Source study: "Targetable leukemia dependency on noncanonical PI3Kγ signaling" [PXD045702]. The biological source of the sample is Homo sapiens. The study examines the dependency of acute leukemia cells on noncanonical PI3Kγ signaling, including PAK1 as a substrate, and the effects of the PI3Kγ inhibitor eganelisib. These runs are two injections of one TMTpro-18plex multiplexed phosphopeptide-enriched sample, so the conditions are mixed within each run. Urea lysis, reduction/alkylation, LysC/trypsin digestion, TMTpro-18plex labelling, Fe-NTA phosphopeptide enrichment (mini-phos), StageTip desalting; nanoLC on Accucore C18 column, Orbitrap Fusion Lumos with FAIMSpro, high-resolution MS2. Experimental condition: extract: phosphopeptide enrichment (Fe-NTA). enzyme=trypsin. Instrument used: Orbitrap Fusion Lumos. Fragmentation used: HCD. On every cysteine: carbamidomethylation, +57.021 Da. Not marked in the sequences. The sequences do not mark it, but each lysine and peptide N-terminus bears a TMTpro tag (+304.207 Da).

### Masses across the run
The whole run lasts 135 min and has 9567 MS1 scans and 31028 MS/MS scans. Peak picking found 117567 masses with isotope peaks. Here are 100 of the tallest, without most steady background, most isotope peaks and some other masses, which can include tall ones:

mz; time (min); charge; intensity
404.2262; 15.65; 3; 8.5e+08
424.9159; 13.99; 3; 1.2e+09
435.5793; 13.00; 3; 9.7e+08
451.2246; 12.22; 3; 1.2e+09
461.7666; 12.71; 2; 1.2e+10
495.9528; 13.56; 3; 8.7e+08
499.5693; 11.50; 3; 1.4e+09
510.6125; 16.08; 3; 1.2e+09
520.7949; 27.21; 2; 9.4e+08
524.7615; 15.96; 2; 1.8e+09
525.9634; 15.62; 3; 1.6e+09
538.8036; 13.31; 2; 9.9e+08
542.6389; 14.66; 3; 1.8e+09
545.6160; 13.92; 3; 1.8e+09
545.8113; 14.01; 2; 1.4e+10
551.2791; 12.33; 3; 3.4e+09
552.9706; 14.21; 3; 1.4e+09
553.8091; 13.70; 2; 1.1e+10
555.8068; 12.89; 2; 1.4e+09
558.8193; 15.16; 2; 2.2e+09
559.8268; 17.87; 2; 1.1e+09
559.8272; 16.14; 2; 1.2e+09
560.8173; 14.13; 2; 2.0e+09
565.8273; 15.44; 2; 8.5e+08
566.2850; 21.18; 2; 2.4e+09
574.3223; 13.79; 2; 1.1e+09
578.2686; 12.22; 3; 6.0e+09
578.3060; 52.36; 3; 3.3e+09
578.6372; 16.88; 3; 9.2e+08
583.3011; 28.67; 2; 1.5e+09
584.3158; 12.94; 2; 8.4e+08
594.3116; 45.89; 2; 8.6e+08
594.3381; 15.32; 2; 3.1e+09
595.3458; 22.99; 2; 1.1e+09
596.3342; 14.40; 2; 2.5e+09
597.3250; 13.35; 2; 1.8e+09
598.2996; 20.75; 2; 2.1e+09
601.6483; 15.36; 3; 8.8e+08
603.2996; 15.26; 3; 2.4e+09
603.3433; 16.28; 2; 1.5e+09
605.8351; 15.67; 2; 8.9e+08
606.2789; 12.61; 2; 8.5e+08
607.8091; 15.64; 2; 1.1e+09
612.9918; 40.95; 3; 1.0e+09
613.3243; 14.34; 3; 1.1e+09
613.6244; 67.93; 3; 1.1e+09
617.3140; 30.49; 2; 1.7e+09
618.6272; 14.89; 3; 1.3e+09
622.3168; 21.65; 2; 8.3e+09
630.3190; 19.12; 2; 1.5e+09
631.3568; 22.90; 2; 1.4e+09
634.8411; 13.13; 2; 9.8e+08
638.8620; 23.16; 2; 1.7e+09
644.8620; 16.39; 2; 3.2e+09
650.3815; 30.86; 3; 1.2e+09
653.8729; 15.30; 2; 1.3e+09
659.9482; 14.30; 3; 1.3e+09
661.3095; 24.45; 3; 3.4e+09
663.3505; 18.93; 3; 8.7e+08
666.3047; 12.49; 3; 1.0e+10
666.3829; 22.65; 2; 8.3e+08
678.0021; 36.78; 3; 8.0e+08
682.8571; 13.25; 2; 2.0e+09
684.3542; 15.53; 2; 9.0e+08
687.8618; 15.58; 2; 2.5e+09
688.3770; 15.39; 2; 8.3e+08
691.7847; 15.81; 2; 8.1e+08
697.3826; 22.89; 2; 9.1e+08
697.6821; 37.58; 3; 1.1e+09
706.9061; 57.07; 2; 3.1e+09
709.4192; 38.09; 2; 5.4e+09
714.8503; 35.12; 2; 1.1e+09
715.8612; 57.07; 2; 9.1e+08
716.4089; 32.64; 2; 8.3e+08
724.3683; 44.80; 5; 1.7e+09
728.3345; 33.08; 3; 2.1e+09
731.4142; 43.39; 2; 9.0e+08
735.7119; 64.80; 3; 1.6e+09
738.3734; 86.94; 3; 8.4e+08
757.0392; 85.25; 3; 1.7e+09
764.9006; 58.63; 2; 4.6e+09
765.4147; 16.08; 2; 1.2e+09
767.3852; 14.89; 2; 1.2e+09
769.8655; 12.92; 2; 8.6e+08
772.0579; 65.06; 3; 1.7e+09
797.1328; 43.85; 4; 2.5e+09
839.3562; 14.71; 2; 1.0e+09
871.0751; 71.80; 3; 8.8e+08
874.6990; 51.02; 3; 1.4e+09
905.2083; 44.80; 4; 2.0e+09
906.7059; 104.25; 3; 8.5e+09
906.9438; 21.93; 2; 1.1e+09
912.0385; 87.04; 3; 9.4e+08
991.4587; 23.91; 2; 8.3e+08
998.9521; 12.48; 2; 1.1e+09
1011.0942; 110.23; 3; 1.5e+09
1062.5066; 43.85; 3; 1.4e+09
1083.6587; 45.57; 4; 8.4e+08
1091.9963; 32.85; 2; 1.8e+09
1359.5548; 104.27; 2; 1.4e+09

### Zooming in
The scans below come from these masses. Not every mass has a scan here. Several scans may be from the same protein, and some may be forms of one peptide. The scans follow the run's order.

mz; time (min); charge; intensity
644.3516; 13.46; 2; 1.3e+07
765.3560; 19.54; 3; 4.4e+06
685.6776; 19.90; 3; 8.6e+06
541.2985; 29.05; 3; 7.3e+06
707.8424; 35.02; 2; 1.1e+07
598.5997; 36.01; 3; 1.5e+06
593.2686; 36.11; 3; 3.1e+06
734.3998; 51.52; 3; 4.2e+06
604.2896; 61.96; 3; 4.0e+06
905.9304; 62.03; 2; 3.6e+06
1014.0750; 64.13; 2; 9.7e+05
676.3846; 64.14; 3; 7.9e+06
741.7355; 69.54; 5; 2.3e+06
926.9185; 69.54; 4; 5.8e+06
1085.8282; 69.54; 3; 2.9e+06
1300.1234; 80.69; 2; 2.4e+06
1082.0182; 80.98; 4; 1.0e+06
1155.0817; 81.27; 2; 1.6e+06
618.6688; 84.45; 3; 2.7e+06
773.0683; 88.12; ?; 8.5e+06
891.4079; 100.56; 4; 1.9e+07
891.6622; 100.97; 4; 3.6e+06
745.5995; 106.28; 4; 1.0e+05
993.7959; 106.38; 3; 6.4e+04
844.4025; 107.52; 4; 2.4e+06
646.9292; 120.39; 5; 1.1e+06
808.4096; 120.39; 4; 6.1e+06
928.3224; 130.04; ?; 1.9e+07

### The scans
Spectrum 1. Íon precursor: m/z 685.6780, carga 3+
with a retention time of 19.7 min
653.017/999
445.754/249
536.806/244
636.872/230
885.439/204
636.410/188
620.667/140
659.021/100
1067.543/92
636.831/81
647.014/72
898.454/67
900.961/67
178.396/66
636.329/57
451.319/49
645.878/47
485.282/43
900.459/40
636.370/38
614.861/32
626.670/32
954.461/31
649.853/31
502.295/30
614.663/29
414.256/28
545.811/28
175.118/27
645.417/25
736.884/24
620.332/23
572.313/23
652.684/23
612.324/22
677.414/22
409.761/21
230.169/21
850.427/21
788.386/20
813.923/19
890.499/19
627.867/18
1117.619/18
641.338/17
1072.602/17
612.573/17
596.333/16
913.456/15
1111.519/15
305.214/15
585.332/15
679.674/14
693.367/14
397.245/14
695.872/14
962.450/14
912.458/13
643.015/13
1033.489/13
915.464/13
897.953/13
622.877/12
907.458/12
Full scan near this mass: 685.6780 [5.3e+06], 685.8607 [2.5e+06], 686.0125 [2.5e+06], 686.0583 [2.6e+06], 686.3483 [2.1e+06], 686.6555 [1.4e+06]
Peptide: RVTNDIS(+79.97)PESSPGVGR, probability 99%
Source protein: Pericentriolar material 1 protein (PCM1, Q15154)
Annotated peaks: y1 (175.118), y5 (485.282), y6 (572.313), y8 (788.386), y9 (885.439), b5 (890.499), b5^2 (445.754), b6^2 (502.295), y7-H2O (641.338), y10-H3PO4 (954.461), y11-H3PO4 (1067.543), b7-H3PO4 (1072.602), b7-H3PO4^2 (536.806), b8-H3PO4^2 (585.332), b9-H3PO4^2 (649.853), b10-H3PO4^2 (693.367), b11-H3PO4^2 (736.884), b13-H3PO4^2 (813.923), precursor-H3PO4^3 (653.017), precursor-H2O^3 (679.674), tag ion (305.214)

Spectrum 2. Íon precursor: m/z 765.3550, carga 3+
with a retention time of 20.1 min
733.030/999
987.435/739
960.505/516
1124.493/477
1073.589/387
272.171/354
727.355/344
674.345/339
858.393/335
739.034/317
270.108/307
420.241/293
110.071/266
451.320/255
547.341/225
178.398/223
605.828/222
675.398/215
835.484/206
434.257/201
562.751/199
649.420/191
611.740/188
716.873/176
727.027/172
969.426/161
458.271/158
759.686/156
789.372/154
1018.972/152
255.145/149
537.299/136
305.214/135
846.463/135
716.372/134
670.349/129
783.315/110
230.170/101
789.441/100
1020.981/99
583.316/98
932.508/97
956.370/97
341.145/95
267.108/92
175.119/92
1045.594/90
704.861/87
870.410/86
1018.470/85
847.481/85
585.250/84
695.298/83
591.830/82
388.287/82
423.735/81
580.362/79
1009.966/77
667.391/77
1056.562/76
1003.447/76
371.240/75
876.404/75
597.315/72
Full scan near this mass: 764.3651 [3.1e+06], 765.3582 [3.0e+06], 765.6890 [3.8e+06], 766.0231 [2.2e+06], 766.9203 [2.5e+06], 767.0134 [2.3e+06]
Peptide: no confident match

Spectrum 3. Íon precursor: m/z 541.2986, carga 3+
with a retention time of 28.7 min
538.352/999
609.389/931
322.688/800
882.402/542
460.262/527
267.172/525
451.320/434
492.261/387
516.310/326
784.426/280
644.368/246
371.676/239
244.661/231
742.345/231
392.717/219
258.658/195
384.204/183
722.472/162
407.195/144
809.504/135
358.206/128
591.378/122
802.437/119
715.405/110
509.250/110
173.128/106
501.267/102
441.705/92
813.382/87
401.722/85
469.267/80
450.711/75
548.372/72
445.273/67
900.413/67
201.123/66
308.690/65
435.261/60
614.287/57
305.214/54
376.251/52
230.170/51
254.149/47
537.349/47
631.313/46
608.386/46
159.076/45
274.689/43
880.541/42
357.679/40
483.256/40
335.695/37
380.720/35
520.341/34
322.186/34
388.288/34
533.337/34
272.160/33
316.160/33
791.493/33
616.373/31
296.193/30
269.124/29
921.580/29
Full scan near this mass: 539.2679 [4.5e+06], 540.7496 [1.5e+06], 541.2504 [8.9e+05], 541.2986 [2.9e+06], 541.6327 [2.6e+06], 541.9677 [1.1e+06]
Peptide: AS(+79.97)AQASLASK, probability 99%
Source protein: Pericentriolar material 1 protein (PCM1, Q15154)
Annotated peaks: y1 (451.320), y2 (538.352), y3 (609.389), y4 (722.472), y5 (809.504), y6 (880.541), b1 (376.251), b3 (614.287), b4 (742.345), b5 (813.382), b6 (900.413), y2-H2O (520.341), y3-H2O (591.378), y3-H2O^2 (296.193), y5-H2O (791.493), b2-H3PO4 (445.273), b3-H3PO4 (516.310), b4-H3PO4 (644.368), b5-H3PO4 (715.405), b6-H3PO4 (802.437), b6-H2O (882.402), AS internal (159.076), SL-CO internal (173.128), SL internal (201.123), ASL-H2O internal (254.149), ASL internal (272.160), tag ion (305.214)

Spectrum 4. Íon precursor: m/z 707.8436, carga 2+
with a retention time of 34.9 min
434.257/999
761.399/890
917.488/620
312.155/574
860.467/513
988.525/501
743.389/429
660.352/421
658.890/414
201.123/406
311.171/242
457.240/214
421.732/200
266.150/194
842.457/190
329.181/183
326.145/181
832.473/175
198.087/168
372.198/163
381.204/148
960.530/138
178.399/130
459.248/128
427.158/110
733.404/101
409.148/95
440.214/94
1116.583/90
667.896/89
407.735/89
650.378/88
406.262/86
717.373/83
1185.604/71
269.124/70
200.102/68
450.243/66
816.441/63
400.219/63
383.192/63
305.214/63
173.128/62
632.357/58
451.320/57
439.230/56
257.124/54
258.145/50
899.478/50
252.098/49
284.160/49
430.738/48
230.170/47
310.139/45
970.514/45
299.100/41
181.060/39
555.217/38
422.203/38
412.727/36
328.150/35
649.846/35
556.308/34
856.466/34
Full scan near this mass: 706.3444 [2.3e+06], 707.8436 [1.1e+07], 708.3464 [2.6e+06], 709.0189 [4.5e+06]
Peptide: EPETVGAQS(+79.97)I, probability 99%
Source protein: Pericentriolar material 1 protein (PCM1, Q15154)
Annotated peaks: y2 (299.100), y3 (427.158), y5 (555.217), b1 (434.257), b3 (660.352), b4 (761.399), b5 (860.467), b6 (917.488), b7 (988.525), b8 (1116.583), y2-H3PO4 (201.123), y3-H3PO4 (329.181), y3-H2O (409.148), y4-H3PO4 (400.219), y5-H3PO4 (457.240), y6-H3PO4 (556.308), b4-H2O (743.389), b5-H2O (842.457), b6-H2O (899.478), b7-H2O (970.514), b9-H3PO4 (1185.604), a1 (406.262), a3 (632.357), a4 (733.404), a5 (832.473), a7 (960.530), AQ internal (200.102), GAQ internal (257.124), TVG internal (258.145), PET-H2O internal (310.139), PET internal (328.150), tag ion (305.214)

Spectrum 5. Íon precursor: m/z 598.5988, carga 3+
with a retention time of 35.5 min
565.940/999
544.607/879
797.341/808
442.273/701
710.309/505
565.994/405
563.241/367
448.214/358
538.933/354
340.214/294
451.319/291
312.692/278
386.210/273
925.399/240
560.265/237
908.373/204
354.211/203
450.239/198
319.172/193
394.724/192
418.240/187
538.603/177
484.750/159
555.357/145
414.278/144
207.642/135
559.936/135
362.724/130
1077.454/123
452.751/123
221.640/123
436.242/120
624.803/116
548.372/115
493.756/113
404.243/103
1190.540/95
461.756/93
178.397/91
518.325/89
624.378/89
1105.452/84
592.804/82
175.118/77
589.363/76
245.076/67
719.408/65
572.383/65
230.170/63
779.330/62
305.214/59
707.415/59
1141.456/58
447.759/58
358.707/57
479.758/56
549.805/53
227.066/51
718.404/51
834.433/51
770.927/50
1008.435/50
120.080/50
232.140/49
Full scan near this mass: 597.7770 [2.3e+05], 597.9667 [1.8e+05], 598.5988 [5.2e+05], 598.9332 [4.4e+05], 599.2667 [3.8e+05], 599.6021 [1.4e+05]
Peptide: HLS(+79.97)M(+15.99)QSFDESGR, probability 99%
Source protein: Ninein (NIN, Q8N4C6)
Annotated peaks: y1 (175.118), y2 (232.140), y3 (319.172), y4 (448.214), y5 (563.241), y6 (710.309), y7 (797.341), y8 (925.399), b1 (442.273), b1^2 (221.640), b2 (555.357), y7-H2O (779.330), y8-NH3 (908.373), y9-CH4SO (1008.435), y10-H3PO4 (1141.456), b3-H3PO4 (624.378), b3-H3PO4^2 (312.692), b4-H3PO4^2 (386.210), b5-H3PO4^2 (450.239), b6-H3PO4^2 (493.756), b8-H3PO4^2 (624.803), a1 (414.278), precursor-H3PO4^3 (565.940), DE-H2O internal (227.066), DE internal (245.076), imm. F (120.080), tag ion (305.214)

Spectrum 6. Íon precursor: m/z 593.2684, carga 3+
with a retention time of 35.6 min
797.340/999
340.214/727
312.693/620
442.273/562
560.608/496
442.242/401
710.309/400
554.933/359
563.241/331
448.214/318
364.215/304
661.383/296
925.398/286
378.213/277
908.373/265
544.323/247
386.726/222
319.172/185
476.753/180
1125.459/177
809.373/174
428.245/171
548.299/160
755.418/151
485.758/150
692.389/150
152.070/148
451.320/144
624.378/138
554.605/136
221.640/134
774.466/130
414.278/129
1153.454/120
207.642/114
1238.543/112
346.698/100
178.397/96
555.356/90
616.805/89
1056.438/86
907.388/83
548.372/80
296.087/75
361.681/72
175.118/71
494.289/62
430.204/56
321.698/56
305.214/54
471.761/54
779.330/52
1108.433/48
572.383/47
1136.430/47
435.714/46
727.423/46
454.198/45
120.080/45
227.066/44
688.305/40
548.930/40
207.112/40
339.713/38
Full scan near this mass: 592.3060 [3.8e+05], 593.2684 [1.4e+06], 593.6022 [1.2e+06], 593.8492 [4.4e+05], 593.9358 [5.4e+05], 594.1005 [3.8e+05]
Against scan 5, the neutral mass is about 15.99 Da lighter. Recurring here: scan 5's b2, y1, y3, y4, y5, y6, y7 and y8.
Peptide: HLS(+79.97)MQSFDESGR, probability 99%
Source protein: Ninein (NIN, Q8N4C6)
Annotated peaks: y1 (175.118), y3 (319.172), y4 (448.214), y5 (563.241), y6 (710.309), y7 (797.340), y8 (925.398), y9 (1056.438), b1 (442.273), b1^2 (221.640), b2 (555.356), b3^2 (361.681), y4-H2O (430.204), y7-H2O (779.330), y8-H2O (907.388), y8-NH3 (908.373), y8-H2O^2 (454.198), y10-H3PO4 (1125.459), y11-H3PO4 (1238.543), b3-H3PO4 (624.378), b3-H3PO4^2 (312.693), b4-H3PO4 (755.418), b4-H3PO4^2 (378.213), b5-H3PO4^2 (442.242), b6-H3PO4^2 (485.758), b8-H3PO4^2 (616.805), a1 (414.278), precursor-H3PO4^3 (560.608), imm. F (120.080), tag ion (305.214)

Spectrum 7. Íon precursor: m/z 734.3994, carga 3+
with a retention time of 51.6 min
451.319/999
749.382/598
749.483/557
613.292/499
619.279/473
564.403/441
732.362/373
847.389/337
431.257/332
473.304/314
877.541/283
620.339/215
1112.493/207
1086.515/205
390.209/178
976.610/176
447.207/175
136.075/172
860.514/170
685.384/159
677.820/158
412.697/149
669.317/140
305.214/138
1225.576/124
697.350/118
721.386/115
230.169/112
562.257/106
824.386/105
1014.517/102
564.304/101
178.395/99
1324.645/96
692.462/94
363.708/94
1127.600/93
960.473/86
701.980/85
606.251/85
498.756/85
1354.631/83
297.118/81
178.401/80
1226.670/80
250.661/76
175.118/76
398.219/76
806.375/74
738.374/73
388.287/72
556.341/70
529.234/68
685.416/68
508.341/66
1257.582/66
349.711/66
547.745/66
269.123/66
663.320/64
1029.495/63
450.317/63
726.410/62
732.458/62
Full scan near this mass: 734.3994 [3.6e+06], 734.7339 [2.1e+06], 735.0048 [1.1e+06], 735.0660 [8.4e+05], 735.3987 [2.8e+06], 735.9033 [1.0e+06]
Peptide: GS(+79.97)PPTSSNIVQGQIK, probability 99%
Source protein: WD repeat-containing protein 7 (WDR7, Q9Y4E6)
Annotated peaks: y1 (451.319), y2 (564.403), y3 (692.462), y4 (749.483), y5 (877.541), y6 (976.610), b2 (529.234), b5 (824.386), b8 (1112.493), b9 (1225.576), b10 (1324.645), y4-NH3 (732.458), y5-NH3 (860.514), b2-H3PO4 (431.257), b5-H3PO4 (726.410), b5-H2O (806.375), b8-H3PO4 (1014.517), b9-H3PO4 (1127.600), b10-H3PO4 (1226.670), tag ion (305.214)

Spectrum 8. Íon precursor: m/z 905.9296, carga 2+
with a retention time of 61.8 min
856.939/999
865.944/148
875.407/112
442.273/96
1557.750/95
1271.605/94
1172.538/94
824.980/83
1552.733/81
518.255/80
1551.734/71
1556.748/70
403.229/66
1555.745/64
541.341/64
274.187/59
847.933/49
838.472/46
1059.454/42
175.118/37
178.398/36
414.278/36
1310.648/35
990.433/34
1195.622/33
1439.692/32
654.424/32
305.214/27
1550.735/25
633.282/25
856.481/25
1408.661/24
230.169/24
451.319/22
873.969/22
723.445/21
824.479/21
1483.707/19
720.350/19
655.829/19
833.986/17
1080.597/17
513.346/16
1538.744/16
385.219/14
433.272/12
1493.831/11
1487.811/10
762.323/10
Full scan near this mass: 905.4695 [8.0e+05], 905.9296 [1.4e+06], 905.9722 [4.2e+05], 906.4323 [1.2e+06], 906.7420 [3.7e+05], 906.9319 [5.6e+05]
Peptide: HVLS(+79.97)DLEDDEVR, probability 99%
Source protein: Ninein (NIN, Q8N4C6)
Annotated peaks: y1 (175.118), y2 (274.187), y3 (403.229), y4 (518.255), y5 (633.282), y6 (762.323), y7 (875.407), y8 (990.433), b1 (442.273), b2 (541.341), b3 (654.424), y3-H2O (385.219), y9-H3PO4 (1059.454), y10-H3PO4 (1172.538), y11-H3PO4 (1271.605), b4-H3PO4 (723.445), b5-H3PO4 (838.472), b7-H3PO4 (1080.597), b8-H3PO4 (1195.622), b9-H3PO4 (1310.648), b9-H3PO4^2 (655.829), b10-H3PO4 (1439.692), b10-H3PO4^2 (720.350), a1 (414.278), a2 (513.346), precursor-H3PO4^2 (856.939), tag ion (305.214)

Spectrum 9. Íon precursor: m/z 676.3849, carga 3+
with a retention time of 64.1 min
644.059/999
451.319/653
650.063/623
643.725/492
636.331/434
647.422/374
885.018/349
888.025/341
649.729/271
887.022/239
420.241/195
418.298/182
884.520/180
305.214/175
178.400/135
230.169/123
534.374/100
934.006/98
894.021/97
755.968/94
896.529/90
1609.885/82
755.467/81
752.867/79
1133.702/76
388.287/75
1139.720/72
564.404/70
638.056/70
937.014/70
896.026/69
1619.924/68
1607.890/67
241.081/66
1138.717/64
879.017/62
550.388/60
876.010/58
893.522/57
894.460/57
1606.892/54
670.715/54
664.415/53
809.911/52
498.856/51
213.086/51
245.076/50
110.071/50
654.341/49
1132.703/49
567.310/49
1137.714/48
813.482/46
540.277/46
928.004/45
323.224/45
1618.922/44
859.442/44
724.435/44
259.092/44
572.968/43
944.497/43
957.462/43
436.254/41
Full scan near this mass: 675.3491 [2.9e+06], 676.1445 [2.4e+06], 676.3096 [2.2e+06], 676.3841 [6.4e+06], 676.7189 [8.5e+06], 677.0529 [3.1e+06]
Peptide: DFS(+79.97)PEALKK, probability 98%
Source protein: Eukaryotic translation initiation factor 3 subunit H (EIF3H, O15372)
Annotated peaks: y1 (451.319), y3^2 (498.856), y4^2 (534.374), y6^2 (647.422), y8 (1607.890), b1 (420.241), b2 (567.310), y8-H3PO4^2 (755.467), b3-H3PO4 (636.331), precursor-H3PO4^3 (643.725), tag ion (305.214), precursor-H3PO4^3 iso1 (644.059), y8-H3PO4^2 iso1 (755.968)

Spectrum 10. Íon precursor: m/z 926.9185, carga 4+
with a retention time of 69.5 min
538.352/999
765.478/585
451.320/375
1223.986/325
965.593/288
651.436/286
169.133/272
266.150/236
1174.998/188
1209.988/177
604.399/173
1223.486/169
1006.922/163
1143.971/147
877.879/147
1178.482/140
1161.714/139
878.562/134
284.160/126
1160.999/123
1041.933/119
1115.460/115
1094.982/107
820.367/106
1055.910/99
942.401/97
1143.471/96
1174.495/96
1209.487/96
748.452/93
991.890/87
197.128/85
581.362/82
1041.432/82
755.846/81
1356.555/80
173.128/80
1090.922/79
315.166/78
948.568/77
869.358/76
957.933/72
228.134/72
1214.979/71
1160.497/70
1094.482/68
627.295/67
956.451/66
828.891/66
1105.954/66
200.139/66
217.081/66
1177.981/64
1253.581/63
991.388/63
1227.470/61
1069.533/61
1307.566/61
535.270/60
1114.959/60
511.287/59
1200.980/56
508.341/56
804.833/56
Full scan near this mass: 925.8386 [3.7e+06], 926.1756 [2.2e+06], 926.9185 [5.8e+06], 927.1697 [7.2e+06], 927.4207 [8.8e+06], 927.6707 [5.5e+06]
Peptide: NVRS(+79.97)DIS(+79.97)DQEEDEESEGCPVSINLSK, probability 99%
Source protein: Pericentriolar material 1 protein (PCM1, Q15154)
Annotated peaks: y1 (451.320), y2 (538.352), y3 (651.436), y4 (765.478), y5 (878.562), y6 (965.593), y8 (1161.714), y8^2 (581.362), b5 (956.451), b6 (1069.533), b6^2 (535.270), b10^2 (804.833), b11^2 (869.358), b13^2 (991.388), b14^2 (1055.910), y4-NH3 (748.452), y6-NH3 (948.568), b8-H3PO4 (1253.581), b8-H3PO4^2 (627.295), b10-H3PO4^2 (755.846), b11-H3PO4^2 (820.367), b12-H3PO4^2 (877.879), b13-H3PO4^2 (942.401), b14-H3PO4^2 (1006.922), b15-NH3^2 (1090.922), b16-H3PO4^2 (1114.959), b17-H3PO4^2 (1143.471), b18-H3PO4^2 (1223.486), PV-CO internal (169.133), PV internal (197.128), IN-CO internal (200.139), ES internal (217.081), IN internal (228.134), PVS-H2O internal (266.150), PVS internal (284.160), SIN internal (315.166), PVSIN internal (511.287), b13^2 iso1 (991.890), b16-H3PO4^2 iso1 (1115.460), b17-H3PO4^2 iso1 (1143.971), b18-H3PO4^2 iso1 (1223.986)

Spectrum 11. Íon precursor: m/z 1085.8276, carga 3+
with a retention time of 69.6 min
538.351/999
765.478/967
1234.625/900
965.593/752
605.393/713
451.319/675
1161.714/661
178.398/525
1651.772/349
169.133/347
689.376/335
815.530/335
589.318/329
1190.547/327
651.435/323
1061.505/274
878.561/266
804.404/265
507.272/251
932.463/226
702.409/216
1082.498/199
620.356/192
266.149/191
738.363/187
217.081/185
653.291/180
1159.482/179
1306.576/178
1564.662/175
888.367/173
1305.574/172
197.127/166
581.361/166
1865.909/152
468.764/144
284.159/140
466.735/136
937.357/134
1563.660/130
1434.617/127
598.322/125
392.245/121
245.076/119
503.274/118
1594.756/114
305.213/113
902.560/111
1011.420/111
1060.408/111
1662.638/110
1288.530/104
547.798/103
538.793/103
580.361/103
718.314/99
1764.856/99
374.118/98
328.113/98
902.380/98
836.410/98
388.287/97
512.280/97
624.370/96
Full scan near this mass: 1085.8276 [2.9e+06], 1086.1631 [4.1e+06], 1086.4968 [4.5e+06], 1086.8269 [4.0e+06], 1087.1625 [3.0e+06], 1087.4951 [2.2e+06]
Compared with scan 10, the neutral mass is about 449.18 Da lighter. The peaks in common include that scan's y1, y2, y3, y4, y5, y6, y8 and y8^2. Shifted by that mass: that scan's b5 to 507.272 (b2 here), b6 to 620.356 (b3 here).
Peptide: SDIS(+79.97)DQEEDEESEGCPVSINLSK, probability 99%
Source protein: Pericentriolar material 1 protein (PCM1, Q15154)
Annotated peaks: y1 (451.319), y2 (538.351), y3 (651.435), y4 (765.478), y5 (878.561), y6 (965.593), y8 (1161.714), y8^2 (581.361), b1 (392.245), b2 (507.272), b3 (620.356), b5 (902.380), b7 (1159.482), b8 (1288.530), b4-H3PO4 (689.376), b5-H3PO4 (804.404), b6-H3PO4 (932.463), b7-H3PO4 (1061.505), b8-H3PO4 (1190.547), b9-H3PO4 (1305.574), b10-H3PO4 (1434.617), b11-H3PO4 (1563.660), PV-CO internal (169.133), PV internal (197.127), ES internal (217.081), ED internal (245.076), PVS-H2O internal (266.149), PVS internal (284.159), EED internal (374.118), PVSINL internal (624.370), tag ion (305.213), b9-H3PO4 iso1 (1306.576), b11-H3PO4 iso1 (1564.662)

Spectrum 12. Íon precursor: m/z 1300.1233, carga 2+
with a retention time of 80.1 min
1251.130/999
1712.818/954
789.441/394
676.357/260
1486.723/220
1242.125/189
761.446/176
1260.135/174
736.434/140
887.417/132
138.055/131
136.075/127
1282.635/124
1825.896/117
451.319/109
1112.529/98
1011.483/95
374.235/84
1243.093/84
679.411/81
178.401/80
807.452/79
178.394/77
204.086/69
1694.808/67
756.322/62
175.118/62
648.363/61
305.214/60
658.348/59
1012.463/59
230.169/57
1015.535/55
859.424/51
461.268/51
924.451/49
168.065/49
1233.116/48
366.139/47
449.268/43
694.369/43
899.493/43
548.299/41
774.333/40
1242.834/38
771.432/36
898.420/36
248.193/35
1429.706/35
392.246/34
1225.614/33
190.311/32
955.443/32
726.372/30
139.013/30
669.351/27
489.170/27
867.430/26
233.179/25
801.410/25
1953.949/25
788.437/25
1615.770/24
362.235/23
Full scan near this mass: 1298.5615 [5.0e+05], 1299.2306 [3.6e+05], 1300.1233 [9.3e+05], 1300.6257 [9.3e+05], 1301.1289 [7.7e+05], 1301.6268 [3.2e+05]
Peptide: SS(+79.97)SQIPEGFGLTSGGSNYSLAR, probability 75%; or S(+79.97)SSQIPEGFGLTSGGSNYSLAR, probability 20%
The peaks do not settle the modification site.
Source protein: WD repeat-containing protein 7 (WDR7, Q9Y4E6)
Annotated peaks under the best match: y1 (175.118), y8 (867.430), y9 (924.451), y10 (1011.483), y11 (1112.529), y12 (1225.614), y13 (1282.635), y14 (1429.706), y15 (1486.723), y16 (1615.770), y17 (1712.818), y18 (1825.896), y19 (1953.949), b1 (392.246), b4 (774.333), b5 (887.417), y17-H2O (1694.808), b2-H3PO4 (461.268), b3-H3PO4 (548.299), b4-H3PO4 (676.357), b4-H2O (756.322), b5-H3PO4 (789.441), b7-H3PO4 (1015.535), a5 (859.424), precursor-H3PO4^2 (1251.130), imm. Y (136.075), tag ion (305.214)

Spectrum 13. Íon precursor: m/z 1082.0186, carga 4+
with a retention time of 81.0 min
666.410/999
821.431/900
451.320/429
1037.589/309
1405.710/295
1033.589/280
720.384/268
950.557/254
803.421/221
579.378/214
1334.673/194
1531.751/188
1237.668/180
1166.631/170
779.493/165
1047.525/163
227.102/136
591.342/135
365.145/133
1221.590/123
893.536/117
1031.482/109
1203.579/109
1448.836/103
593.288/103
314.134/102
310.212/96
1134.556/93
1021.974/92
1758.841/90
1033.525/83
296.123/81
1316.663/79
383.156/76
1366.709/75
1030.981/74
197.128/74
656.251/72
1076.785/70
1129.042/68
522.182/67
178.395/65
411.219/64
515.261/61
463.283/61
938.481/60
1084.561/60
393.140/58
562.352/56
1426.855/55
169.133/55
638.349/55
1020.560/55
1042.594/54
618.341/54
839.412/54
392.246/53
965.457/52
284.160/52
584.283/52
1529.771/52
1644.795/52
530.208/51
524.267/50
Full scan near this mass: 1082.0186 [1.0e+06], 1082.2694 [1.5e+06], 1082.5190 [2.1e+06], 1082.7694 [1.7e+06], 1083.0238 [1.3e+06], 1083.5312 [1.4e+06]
Peptide: SAQETPESSLAGS(+79.97)PDTESPVLVNDYEAESGNISQK, probability 80%; or SAQETPESSLAGSPDTES(+79.97)PVLVNDYEAESGNISQK, probability 15%
The peaks do not settle the modification site.
Source protein: Pericentriolar material 1 protein (PCM1, Q15154)
Annotated peaks under the best match: y1 (451.320), y2 (579.378), y3 (666.410), y4 (779.493), y5 (893.536), y6 (950.557), y7 (1037.589), y8 (1166.631), y9 (1237.668), y10 (1366.709), y11 (1529.771), y12 (1644.795), y13 (1758.841), b1 (392.246), b2 (463.283), b3 (591.342), b4 (720.384), b5 (821.431), b7 (1047.525), b8 (1134.556), b9 (1221.590), b10 (1334.673), b11 (1405.710), y2-NH3 (562.352), y7-NH3 (1020.560), b5-H2O (803.421), b9-H2O (1203.579), b10-H2O (1316.663), b13-H3PO4 (1531.751), PV-CO internal (169.133), PV internal (197.128), PE internal (227.102), SPV internal (284.160), PES-H2O internal (296.123), PVL internal (310.212), PES internal (314.134), NDY internal (393.140), NDYE internal (522.182), PDTES internal (530.208), PVLVND internal (638.349)

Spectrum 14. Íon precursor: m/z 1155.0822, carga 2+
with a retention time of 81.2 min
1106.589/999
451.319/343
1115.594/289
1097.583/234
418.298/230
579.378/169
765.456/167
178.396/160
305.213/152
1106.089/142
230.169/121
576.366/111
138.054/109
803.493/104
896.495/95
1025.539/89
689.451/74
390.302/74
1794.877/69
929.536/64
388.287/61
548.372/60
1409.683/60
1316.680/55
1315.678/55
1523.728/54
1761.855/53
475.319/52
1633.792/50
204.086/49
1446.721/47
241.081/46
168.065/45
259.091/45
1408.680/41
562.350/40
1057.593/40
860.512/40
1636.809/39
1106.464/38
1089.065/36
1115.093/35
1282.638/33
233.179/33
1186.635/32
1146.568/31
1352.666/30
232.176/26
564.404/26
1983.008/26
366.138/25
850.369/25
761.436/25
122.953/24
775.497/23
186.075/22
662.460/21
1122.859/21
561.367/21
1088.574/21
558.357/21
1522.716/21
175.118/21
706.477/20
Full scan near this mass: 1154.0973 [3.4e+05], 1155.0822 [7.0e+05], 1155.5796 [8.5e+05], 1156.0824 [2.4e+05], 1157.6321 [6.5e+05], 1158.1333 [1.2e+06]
Peptide: LGTLNGS(+79.97)QEEMWQK, probability 99%
Source protein: Ninein (NIN, Q8N4C6)
Annotated peaks: y1 (451.319), y2 (579.378), y3 (765.456), y4 (896.495), y5 (1025.539), y7 (1282.638), b1 (418.298), b2 (475.319), b3 (576.366), b4 (689.451), b5 (803.493), b6 (860.512), y2-H2O (561.367), y2-NH3 (562.350), y9-H3PO4 (1408.680), y10-H3PO4 (1522.716), b3-H2O (558.357), b7-H3PO4 (929.536), b8-H3PO4 (1057.593), b9-H3PO4 (1186.635), b10-H3PO4 (1315.678), b11-H3PO4 (1446.721), a1 (390.302), a3 (548.372), a5 (775.497), precursor-H3PO4^2 (1106.089), precursor-NH3^2 (1146.568), EE-H2O internal (241.081), EE internal (259.091), tag ion (305.213), b10-H3PO4 iso1 (1316.680), y9-H3PO4 iso1 (1409.683)

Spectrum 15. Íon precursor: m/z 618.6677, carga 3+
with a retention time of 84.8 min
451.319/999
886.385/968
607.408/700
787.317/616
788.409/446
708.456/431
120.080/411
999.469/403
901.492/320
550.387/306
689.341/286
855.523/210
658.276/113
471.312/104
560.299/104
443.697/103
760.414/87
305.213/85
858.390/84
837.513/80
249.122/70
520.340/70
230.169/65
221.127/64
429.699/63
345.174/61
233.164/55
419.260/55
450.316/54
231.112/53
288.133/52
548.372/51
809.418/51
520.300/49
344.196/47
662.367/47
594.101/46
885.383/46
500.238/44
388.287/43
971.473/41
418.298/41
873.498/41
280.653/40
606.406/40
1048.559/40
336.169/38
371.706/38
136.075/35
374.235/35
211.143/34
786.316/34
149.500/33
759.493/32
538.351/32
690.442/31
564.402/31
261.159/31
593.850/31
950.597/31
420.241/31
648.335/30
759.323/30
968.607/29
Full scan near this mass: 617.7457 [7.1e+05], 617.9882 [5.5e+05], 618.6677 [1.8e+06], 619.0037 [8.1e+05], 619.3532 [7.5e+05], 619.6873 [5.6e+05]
Peptide: S(+79.97)ADEVLFTGVK, probability 99%
Source protein: Sorting nexin-5 (SNX5, Q9Y5X3)
Annotated peaks: y1 (451.319), y2 (550.387), y3 (607.408), y4 (708.456), y5 (855.523), y6 (968.607), b3 (658.276), b4 (787.317), b5 (886.385), b6 (999.469), y4-H2O (690.442), y5-H2O (837.513), y5-H2O^2 (419.260), y6-H2O (950.597), b3-H3PO4 (560.299), b4-H3PO4 (689.341), b5-H3PO4 (788.409), b6-H3PO4 (901.492), b7-H3PO4 (1048.559), a4 (759.323), a5 (858.390), a6 (971.473), FT-CO internal (221.127), FT-H2O internal (231.112), LF-CO internal (233.164), FT internal (249.122), LF internal (261.159), imm. F (120.080), tag ion (305.213)

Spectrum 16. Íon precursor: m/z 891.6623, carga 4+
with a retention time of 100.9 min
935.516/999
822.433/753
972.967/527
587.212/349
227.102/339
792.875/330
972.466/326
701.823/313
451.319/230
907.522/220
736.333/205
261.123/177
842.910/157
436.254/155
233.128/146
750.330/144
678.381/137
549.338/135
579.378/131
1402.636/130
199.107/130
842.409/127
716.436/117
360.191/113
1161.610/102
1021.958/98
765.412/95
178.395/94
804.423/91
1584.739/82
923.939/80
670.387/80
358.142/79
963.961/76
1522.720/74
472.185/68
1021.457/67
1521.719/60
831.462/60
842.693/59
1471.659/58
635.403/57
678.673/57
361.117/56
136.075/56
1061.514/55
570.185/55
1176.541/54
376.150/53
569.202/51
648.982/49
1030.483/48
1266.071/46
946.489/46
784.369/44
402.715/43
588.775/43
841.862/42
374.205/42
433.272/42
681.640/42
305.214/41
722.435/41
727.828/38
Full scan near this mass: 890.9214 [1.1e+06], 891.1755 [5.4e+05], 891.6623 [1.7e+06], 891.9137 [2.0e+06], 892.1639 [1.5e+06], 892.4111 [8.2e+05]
Peptide: MLESGLPEMNDPYVLS(+79.97)PEDDDDHQK at M+1, probability 98%
Source protein: Zinc finger protein 384 (ZNF384, Q8TF68)
Annotated peaks: y1 (451.319), y2 (579.378), y3 (716.436), y4 (831.462), y5 (946.489), y6 (1061.514), y7 (1176.541), y7^2 (588.775), y9 (1402.636), y9^2 (701.823), y11^2 (841.862), y14^2 (1021.457), b1 (436.254), b2 (549.338), b3 (678.381), b4 (765.412), b5 (822.433), b6 (935.516), b8 (1161.610), b11 (1521.719), y10-H3PO4 (1471.659), y10-H3PO4^2 (736.333), y11-H3PO4 (1584.739), y11-H3PO4^2 (792.875), y12-H3PO4^2 (842.409), y13-H3PO4^2 (923.939), y14-H3PO4^2 (972.466), b5-H2O (804.423), a6 (907.522), PE-CO internal (199.107), PE internal (227.102), PY-CO internal (233.128), PY internal (261.123), PEM internal (358.142), PYV internal (360.191), MND internal (361.117), DPY internal (376.150), PEMN internal (472.185), PEMND internal (587.212), imm. Y (136.075), tag ion (305.214), y12-H3PO4^2 iso1 (842.910), y14-H3PO4^2 iso1 (972.967), y14^2 iso1 (1021.958), b11 iso1 (1522.720)

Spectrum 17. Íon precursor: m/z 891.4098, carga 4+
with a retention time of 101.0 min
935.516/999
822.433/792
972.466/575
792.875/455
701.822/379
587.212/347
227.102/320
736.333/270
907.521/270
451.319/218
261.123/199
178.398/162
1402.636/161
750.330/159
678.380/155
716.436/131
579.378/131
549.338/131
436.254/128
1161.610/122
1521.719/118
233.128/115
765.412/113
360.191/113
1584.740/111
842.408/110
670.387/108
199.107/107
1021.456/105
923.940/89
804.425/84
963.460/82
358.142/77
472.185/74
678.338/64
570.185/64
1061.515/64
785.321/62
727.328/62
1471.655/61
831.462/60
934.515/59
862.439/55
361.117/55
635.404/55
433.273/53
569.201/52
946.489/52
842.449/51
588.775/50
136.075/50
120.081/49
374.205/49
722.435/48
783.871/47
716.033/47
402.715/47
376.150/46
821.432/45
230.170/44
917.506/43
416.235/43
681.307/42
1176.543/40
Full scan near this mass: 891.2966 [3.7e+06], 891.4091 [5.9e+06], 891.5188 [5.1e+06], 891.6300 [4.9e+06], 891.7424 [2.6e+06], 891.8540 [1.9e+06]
Peptide: MLESGLPEMNDPYVLS(+79.97)PEDDDDHQK, probability 99%
Source protein: Zinc finger protein 384 (ZNF384, Q8TF68)
Annotated peaks: y1 (451.319), y2 (579.378), y3 (716.436), y4 (831.462), y4^2 (416.235), y5 (946.489), y6 (1061.515), y7 (1176.543), y7^2 (588.775), y9 (1402.636), y9^2 (701.822), y10^2 (785.321), y14^2 (1021.456), y14^3 (681.307), b1 (436.254), b2 (549.338), b3 (678.380), b4 (765.412), b5 (822.433), b6 (935.516), b8 (1161.610), b11 (1521.719), y10-H3PO4 (1471.655), y10-H3PO4^2 (736.333), y11-H3PO4 (1584.740), y11-H3PO4^2 (792.875), y12-H3PO4^2 (842.408), y13-H3PO4^2 (923.940), y14-H3PO4^2 (972.466), b5-H2O (804.425), b6-H2O (917.506), a6 (907.521), PE-CO internal (199.107), PE internal (227.102), PY-CO internal (233.128), PY internal (261.123), PEM internal (358.142), PYV internal (360.191), MND internal (361.117), DPY internal (376.150), PEMN internal (472.185), PEMND internal (587.212), imm. Y (136.075)

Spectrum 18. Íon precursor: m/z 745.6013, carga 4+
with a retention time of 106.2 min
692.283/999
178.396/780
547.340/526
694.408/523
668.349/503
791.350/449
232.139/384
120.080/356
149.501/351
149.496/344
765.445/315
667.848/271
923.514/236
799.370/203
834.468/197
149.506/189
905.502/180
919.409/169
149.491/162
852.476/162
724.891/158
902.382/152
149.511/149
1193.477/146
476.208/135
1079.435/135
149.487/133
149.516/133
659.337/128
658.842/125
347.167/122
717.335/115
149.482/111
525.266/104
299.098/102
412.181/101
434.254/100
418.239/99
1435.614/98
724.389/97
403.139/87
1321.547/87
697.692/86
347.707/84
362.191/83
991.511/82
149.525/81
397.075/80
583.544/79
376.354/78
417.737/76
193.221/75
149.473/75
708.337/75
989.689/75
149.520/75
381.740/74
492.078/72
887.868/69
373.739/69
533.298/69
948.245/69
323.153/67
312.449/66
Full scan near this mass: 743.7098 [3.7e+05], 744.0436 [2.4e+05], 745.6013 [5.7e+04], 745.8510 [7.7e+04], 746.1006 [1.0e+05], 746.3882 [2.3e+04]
Peptide: ELFASALS(+79.97)NDLLQNCQVSEEDGR, probability 98%
Source protein: Pericentriolar material 1 protein (PCM1, Q15154)
Annotated peaks: y2 (232.139), y3 (347.167), y4 (476.208), y6 (692.283), y7 (791.350), y8 (919.409), y9 (1079.435), y10 (1193.477), y11 (1321.547), b1 (434.254), b2 (547.340), b3 (694.408), b4 (765.445), b5 (852.476), b6 (923.514), y8-NH3 (902.382), b5-H2O (834.468), b6-H2O (905.502), S(+79.97)ND internal (397.075), QNC internal (403.139), imm. F (120.080)

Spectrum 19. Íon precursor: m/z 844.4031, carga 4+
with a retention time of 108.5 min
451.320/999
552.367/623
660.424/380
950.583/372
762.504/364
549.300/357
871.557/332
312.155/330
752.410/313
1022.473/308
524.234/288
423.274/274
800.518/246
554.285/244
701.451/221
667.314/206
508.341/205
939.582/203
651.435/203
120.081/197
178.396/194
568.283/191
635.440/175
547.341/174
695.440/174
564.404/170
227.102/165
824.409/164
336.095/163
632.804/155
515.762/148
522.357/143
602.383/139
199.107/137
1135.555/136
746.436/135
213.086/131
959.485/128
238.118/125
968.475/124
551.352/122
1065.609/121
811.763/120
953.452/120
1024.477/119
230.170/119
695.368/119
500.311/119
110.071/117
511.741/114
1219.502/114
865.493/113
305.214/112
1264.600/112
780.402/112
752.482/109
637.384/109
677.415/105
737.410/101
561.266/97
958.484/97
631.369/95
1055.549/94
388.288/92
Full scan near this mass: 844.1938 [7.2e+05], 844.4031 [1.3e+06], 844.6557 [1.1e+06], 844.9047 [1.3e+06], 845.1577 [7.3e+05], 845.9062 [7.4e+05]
Peptide: QFDEES(+79.97)LESFSSMPDPVDPTTVTK, probability 99%
Source protein: Pericentriolar material 1 protein (PCM1, Q15154)
Annotated peaks: y1 (451.320), y2 (552.367), y3 (651.435), y4 (752.482), y6 (950.583), y7 (1065.609), y9^2 (631.369), y11^2 (737.410), b3 (695.368), b4 (824.409), b5 (953.452), b6-H3PO4 (1022.473), b7-H3PO4 (1135.555), b8-H3PO4 (1264.600), DPV internal (312.155), PDPVD internal (524.234), imm. F (120.081), tag ion (305.214)

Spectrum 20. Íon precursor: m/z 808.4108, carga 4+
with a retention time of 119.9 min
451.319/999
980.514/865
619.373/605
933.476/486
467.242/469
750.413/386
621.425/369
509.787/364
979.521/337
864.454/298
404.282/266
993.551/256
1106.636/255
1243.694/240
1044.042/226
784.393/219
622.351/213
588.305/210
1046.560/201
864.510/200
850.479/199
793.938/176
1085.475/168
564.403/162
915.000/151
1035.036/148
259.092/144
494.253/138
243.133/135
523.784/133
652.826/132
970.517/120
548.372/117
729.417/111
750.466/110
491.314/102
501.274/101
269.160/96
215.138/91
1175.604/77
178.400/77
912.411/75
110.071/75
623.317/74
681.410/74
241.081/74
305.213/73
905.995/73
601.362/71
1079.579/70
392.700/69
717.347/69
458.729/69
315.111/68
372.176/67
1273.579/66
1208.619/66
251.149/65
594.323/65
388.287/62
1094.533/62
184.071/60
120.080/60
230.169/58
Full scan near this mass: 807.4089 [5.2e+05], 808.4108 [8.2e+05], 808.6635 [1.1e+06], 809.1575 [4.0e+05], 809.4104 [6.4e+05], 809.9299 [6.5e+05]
Peptide: VSQMNS(+79.97)LEQ(+0.98)ELETIHLENEGLK, probability 90%
Source protein: Ninein (NIN, Q8N4C6)
Annotated peaks: y1 (451.319), y2 (564.403), y3 (621.425), y4 (750.466), y5 (864.510), y6 (993.551), y7 (1106.636), y8 (1243.694), y8^2 (622.351), y10^2 (729.417), y11^2 (793.938), y12^2 (850.479), y13^2 (915.000), y14^2 (979.521), y15^2 (1044.042), b1 (404.282), b2 (491.314), b3 (619.373), b4 (750.413), b5 (864.454), b8 (1273.579), y13-H2O^2 (905.995), y14-H2O^2 (970.517), y15-H2O^2 (1035.036), b3-H2O (601.362), b6-H3PO4 (933.476), b7-H3PO4 (1046.560), b8-H3PO4 (1175.604), TI internal (215.138), EQ(+0.98)-H2O internal (241.081), LE internal (243.133), IH internal (251.149), EQ(+0.98) internal (259.092), LEQ(+0.98) internal (372.176), imm. H (110.071), tag ion (305.213)

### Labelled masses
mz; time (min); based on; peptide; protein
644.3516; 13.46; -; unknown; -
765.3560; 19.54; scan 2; unknown; -
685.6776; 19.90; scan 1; RVTNDIS(+79.97)PESSPGVGR; PCM1
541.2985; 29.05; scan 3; AS(+79.97)AQASLASK; PCM1
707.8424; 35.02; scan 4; EPETVGAQS(+79.97)I; PCM1
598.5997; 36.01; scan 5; HLS(+79.97)M(+15.99)QSFDESGR; NIN
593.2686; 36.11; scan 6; HLS(+79.97)MQSFDESGR; NIN
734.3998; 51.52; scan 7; GS(+79.97)PPTSSNIVQGQIK; WDR7
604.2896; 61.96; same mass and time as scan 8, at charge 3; HVLS(+79.97)DLEDDEVR; NIN
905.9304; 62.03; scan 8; HVLS(+79.97)DLEDDEVR; NIN
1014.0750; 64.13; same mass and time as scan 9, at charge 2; DFS(+79.97)PEALKK; EIF3H
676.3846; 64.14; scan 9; DFS(+79.97)PEALKK; EIF3H
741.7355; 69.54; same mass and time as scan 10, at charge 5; NVRS(+79.97)DIS(+79.97)DQEEDEESEGCPVSINLSK; PCM1
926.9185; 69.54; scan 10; NVRS(+79.97)DIS(+79.97)DQEEDEESEGCPVSINLSK; PCM1
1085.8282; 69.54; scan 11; SDIS(+79.97)DQEEDEESEGCPVSINLSK; PCM1
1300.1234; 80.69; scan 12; SS(+79.97)SQIPEGFGLTSGGSNYSLAR (site uncertain); WDR7
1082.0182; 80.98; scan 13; SAQETPESSLAGS(+79.97)PDTESPVLVNDYEAESGNISQK (site uncertain); PCM1
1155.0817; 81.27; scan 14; LGTLNGS(+79.97)QEEMWQK; NIN
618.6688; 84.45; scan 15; S(+79.97)ADEVLFTGVK; SNX5
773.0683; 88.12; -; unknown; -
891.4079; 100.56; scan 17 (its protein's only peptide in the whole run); MLESGLPEMNDPYVLS(+79.97)PEDDDDHQK; ZNF384 (rests on one peptide)
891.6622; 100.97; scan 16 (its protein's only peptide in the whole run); MLESGLPEMNDPYVLS(+79.97)PEDDDDHQK at M+1; ZNF384 (rests on one peptide)
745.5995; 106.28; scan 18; ELFASALS(+79.97)NDLLQNCQVSEEDGR; PCM1
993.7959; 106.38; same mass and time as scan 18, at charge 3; ELFASALS(+79.97)NDLLQNCQVSEEDGR; PCM1
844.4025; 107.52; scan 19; QFDEES(+79.97)LESFSSMPDPVDPTTVTK; PCM1
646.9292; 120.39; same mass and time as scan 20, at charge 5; VSQMNS(+79.97)LEQ(+0.98)ELETIHLENEGLK; NIN
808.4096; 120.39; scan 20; VSQMNS(+79.97)LEQ(+0.98)ELETIHLENEGLK; NIN
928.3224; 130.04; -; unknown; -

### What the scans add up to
- Scans 1, 3, 4, 10, 11, 13, 18 and 19: 8 peptides of Pericentriolar material 1 protein (PCM1, Q15154). These scans cover residues 59-74, 173-195, 1252-1275, 1282-1291, 1762-1787, 1923-1957 and 2015-2024 of its 2024 residues.
- Scans 5, 6, 8, 14 and 20: 4 peptides of Ninein (NIN, Q8N4C6). These scans cover residues 267-278, 1142-1153, 1544-1557 and 1926-1947 of its 2090 residues.
- Scans 7 and 12: 2 peptides of WD repeat-containing protein 7 (WDR7, Q9Y4E6). These scans cover residues 934-948 and 1152-1173 of its 1490 residues.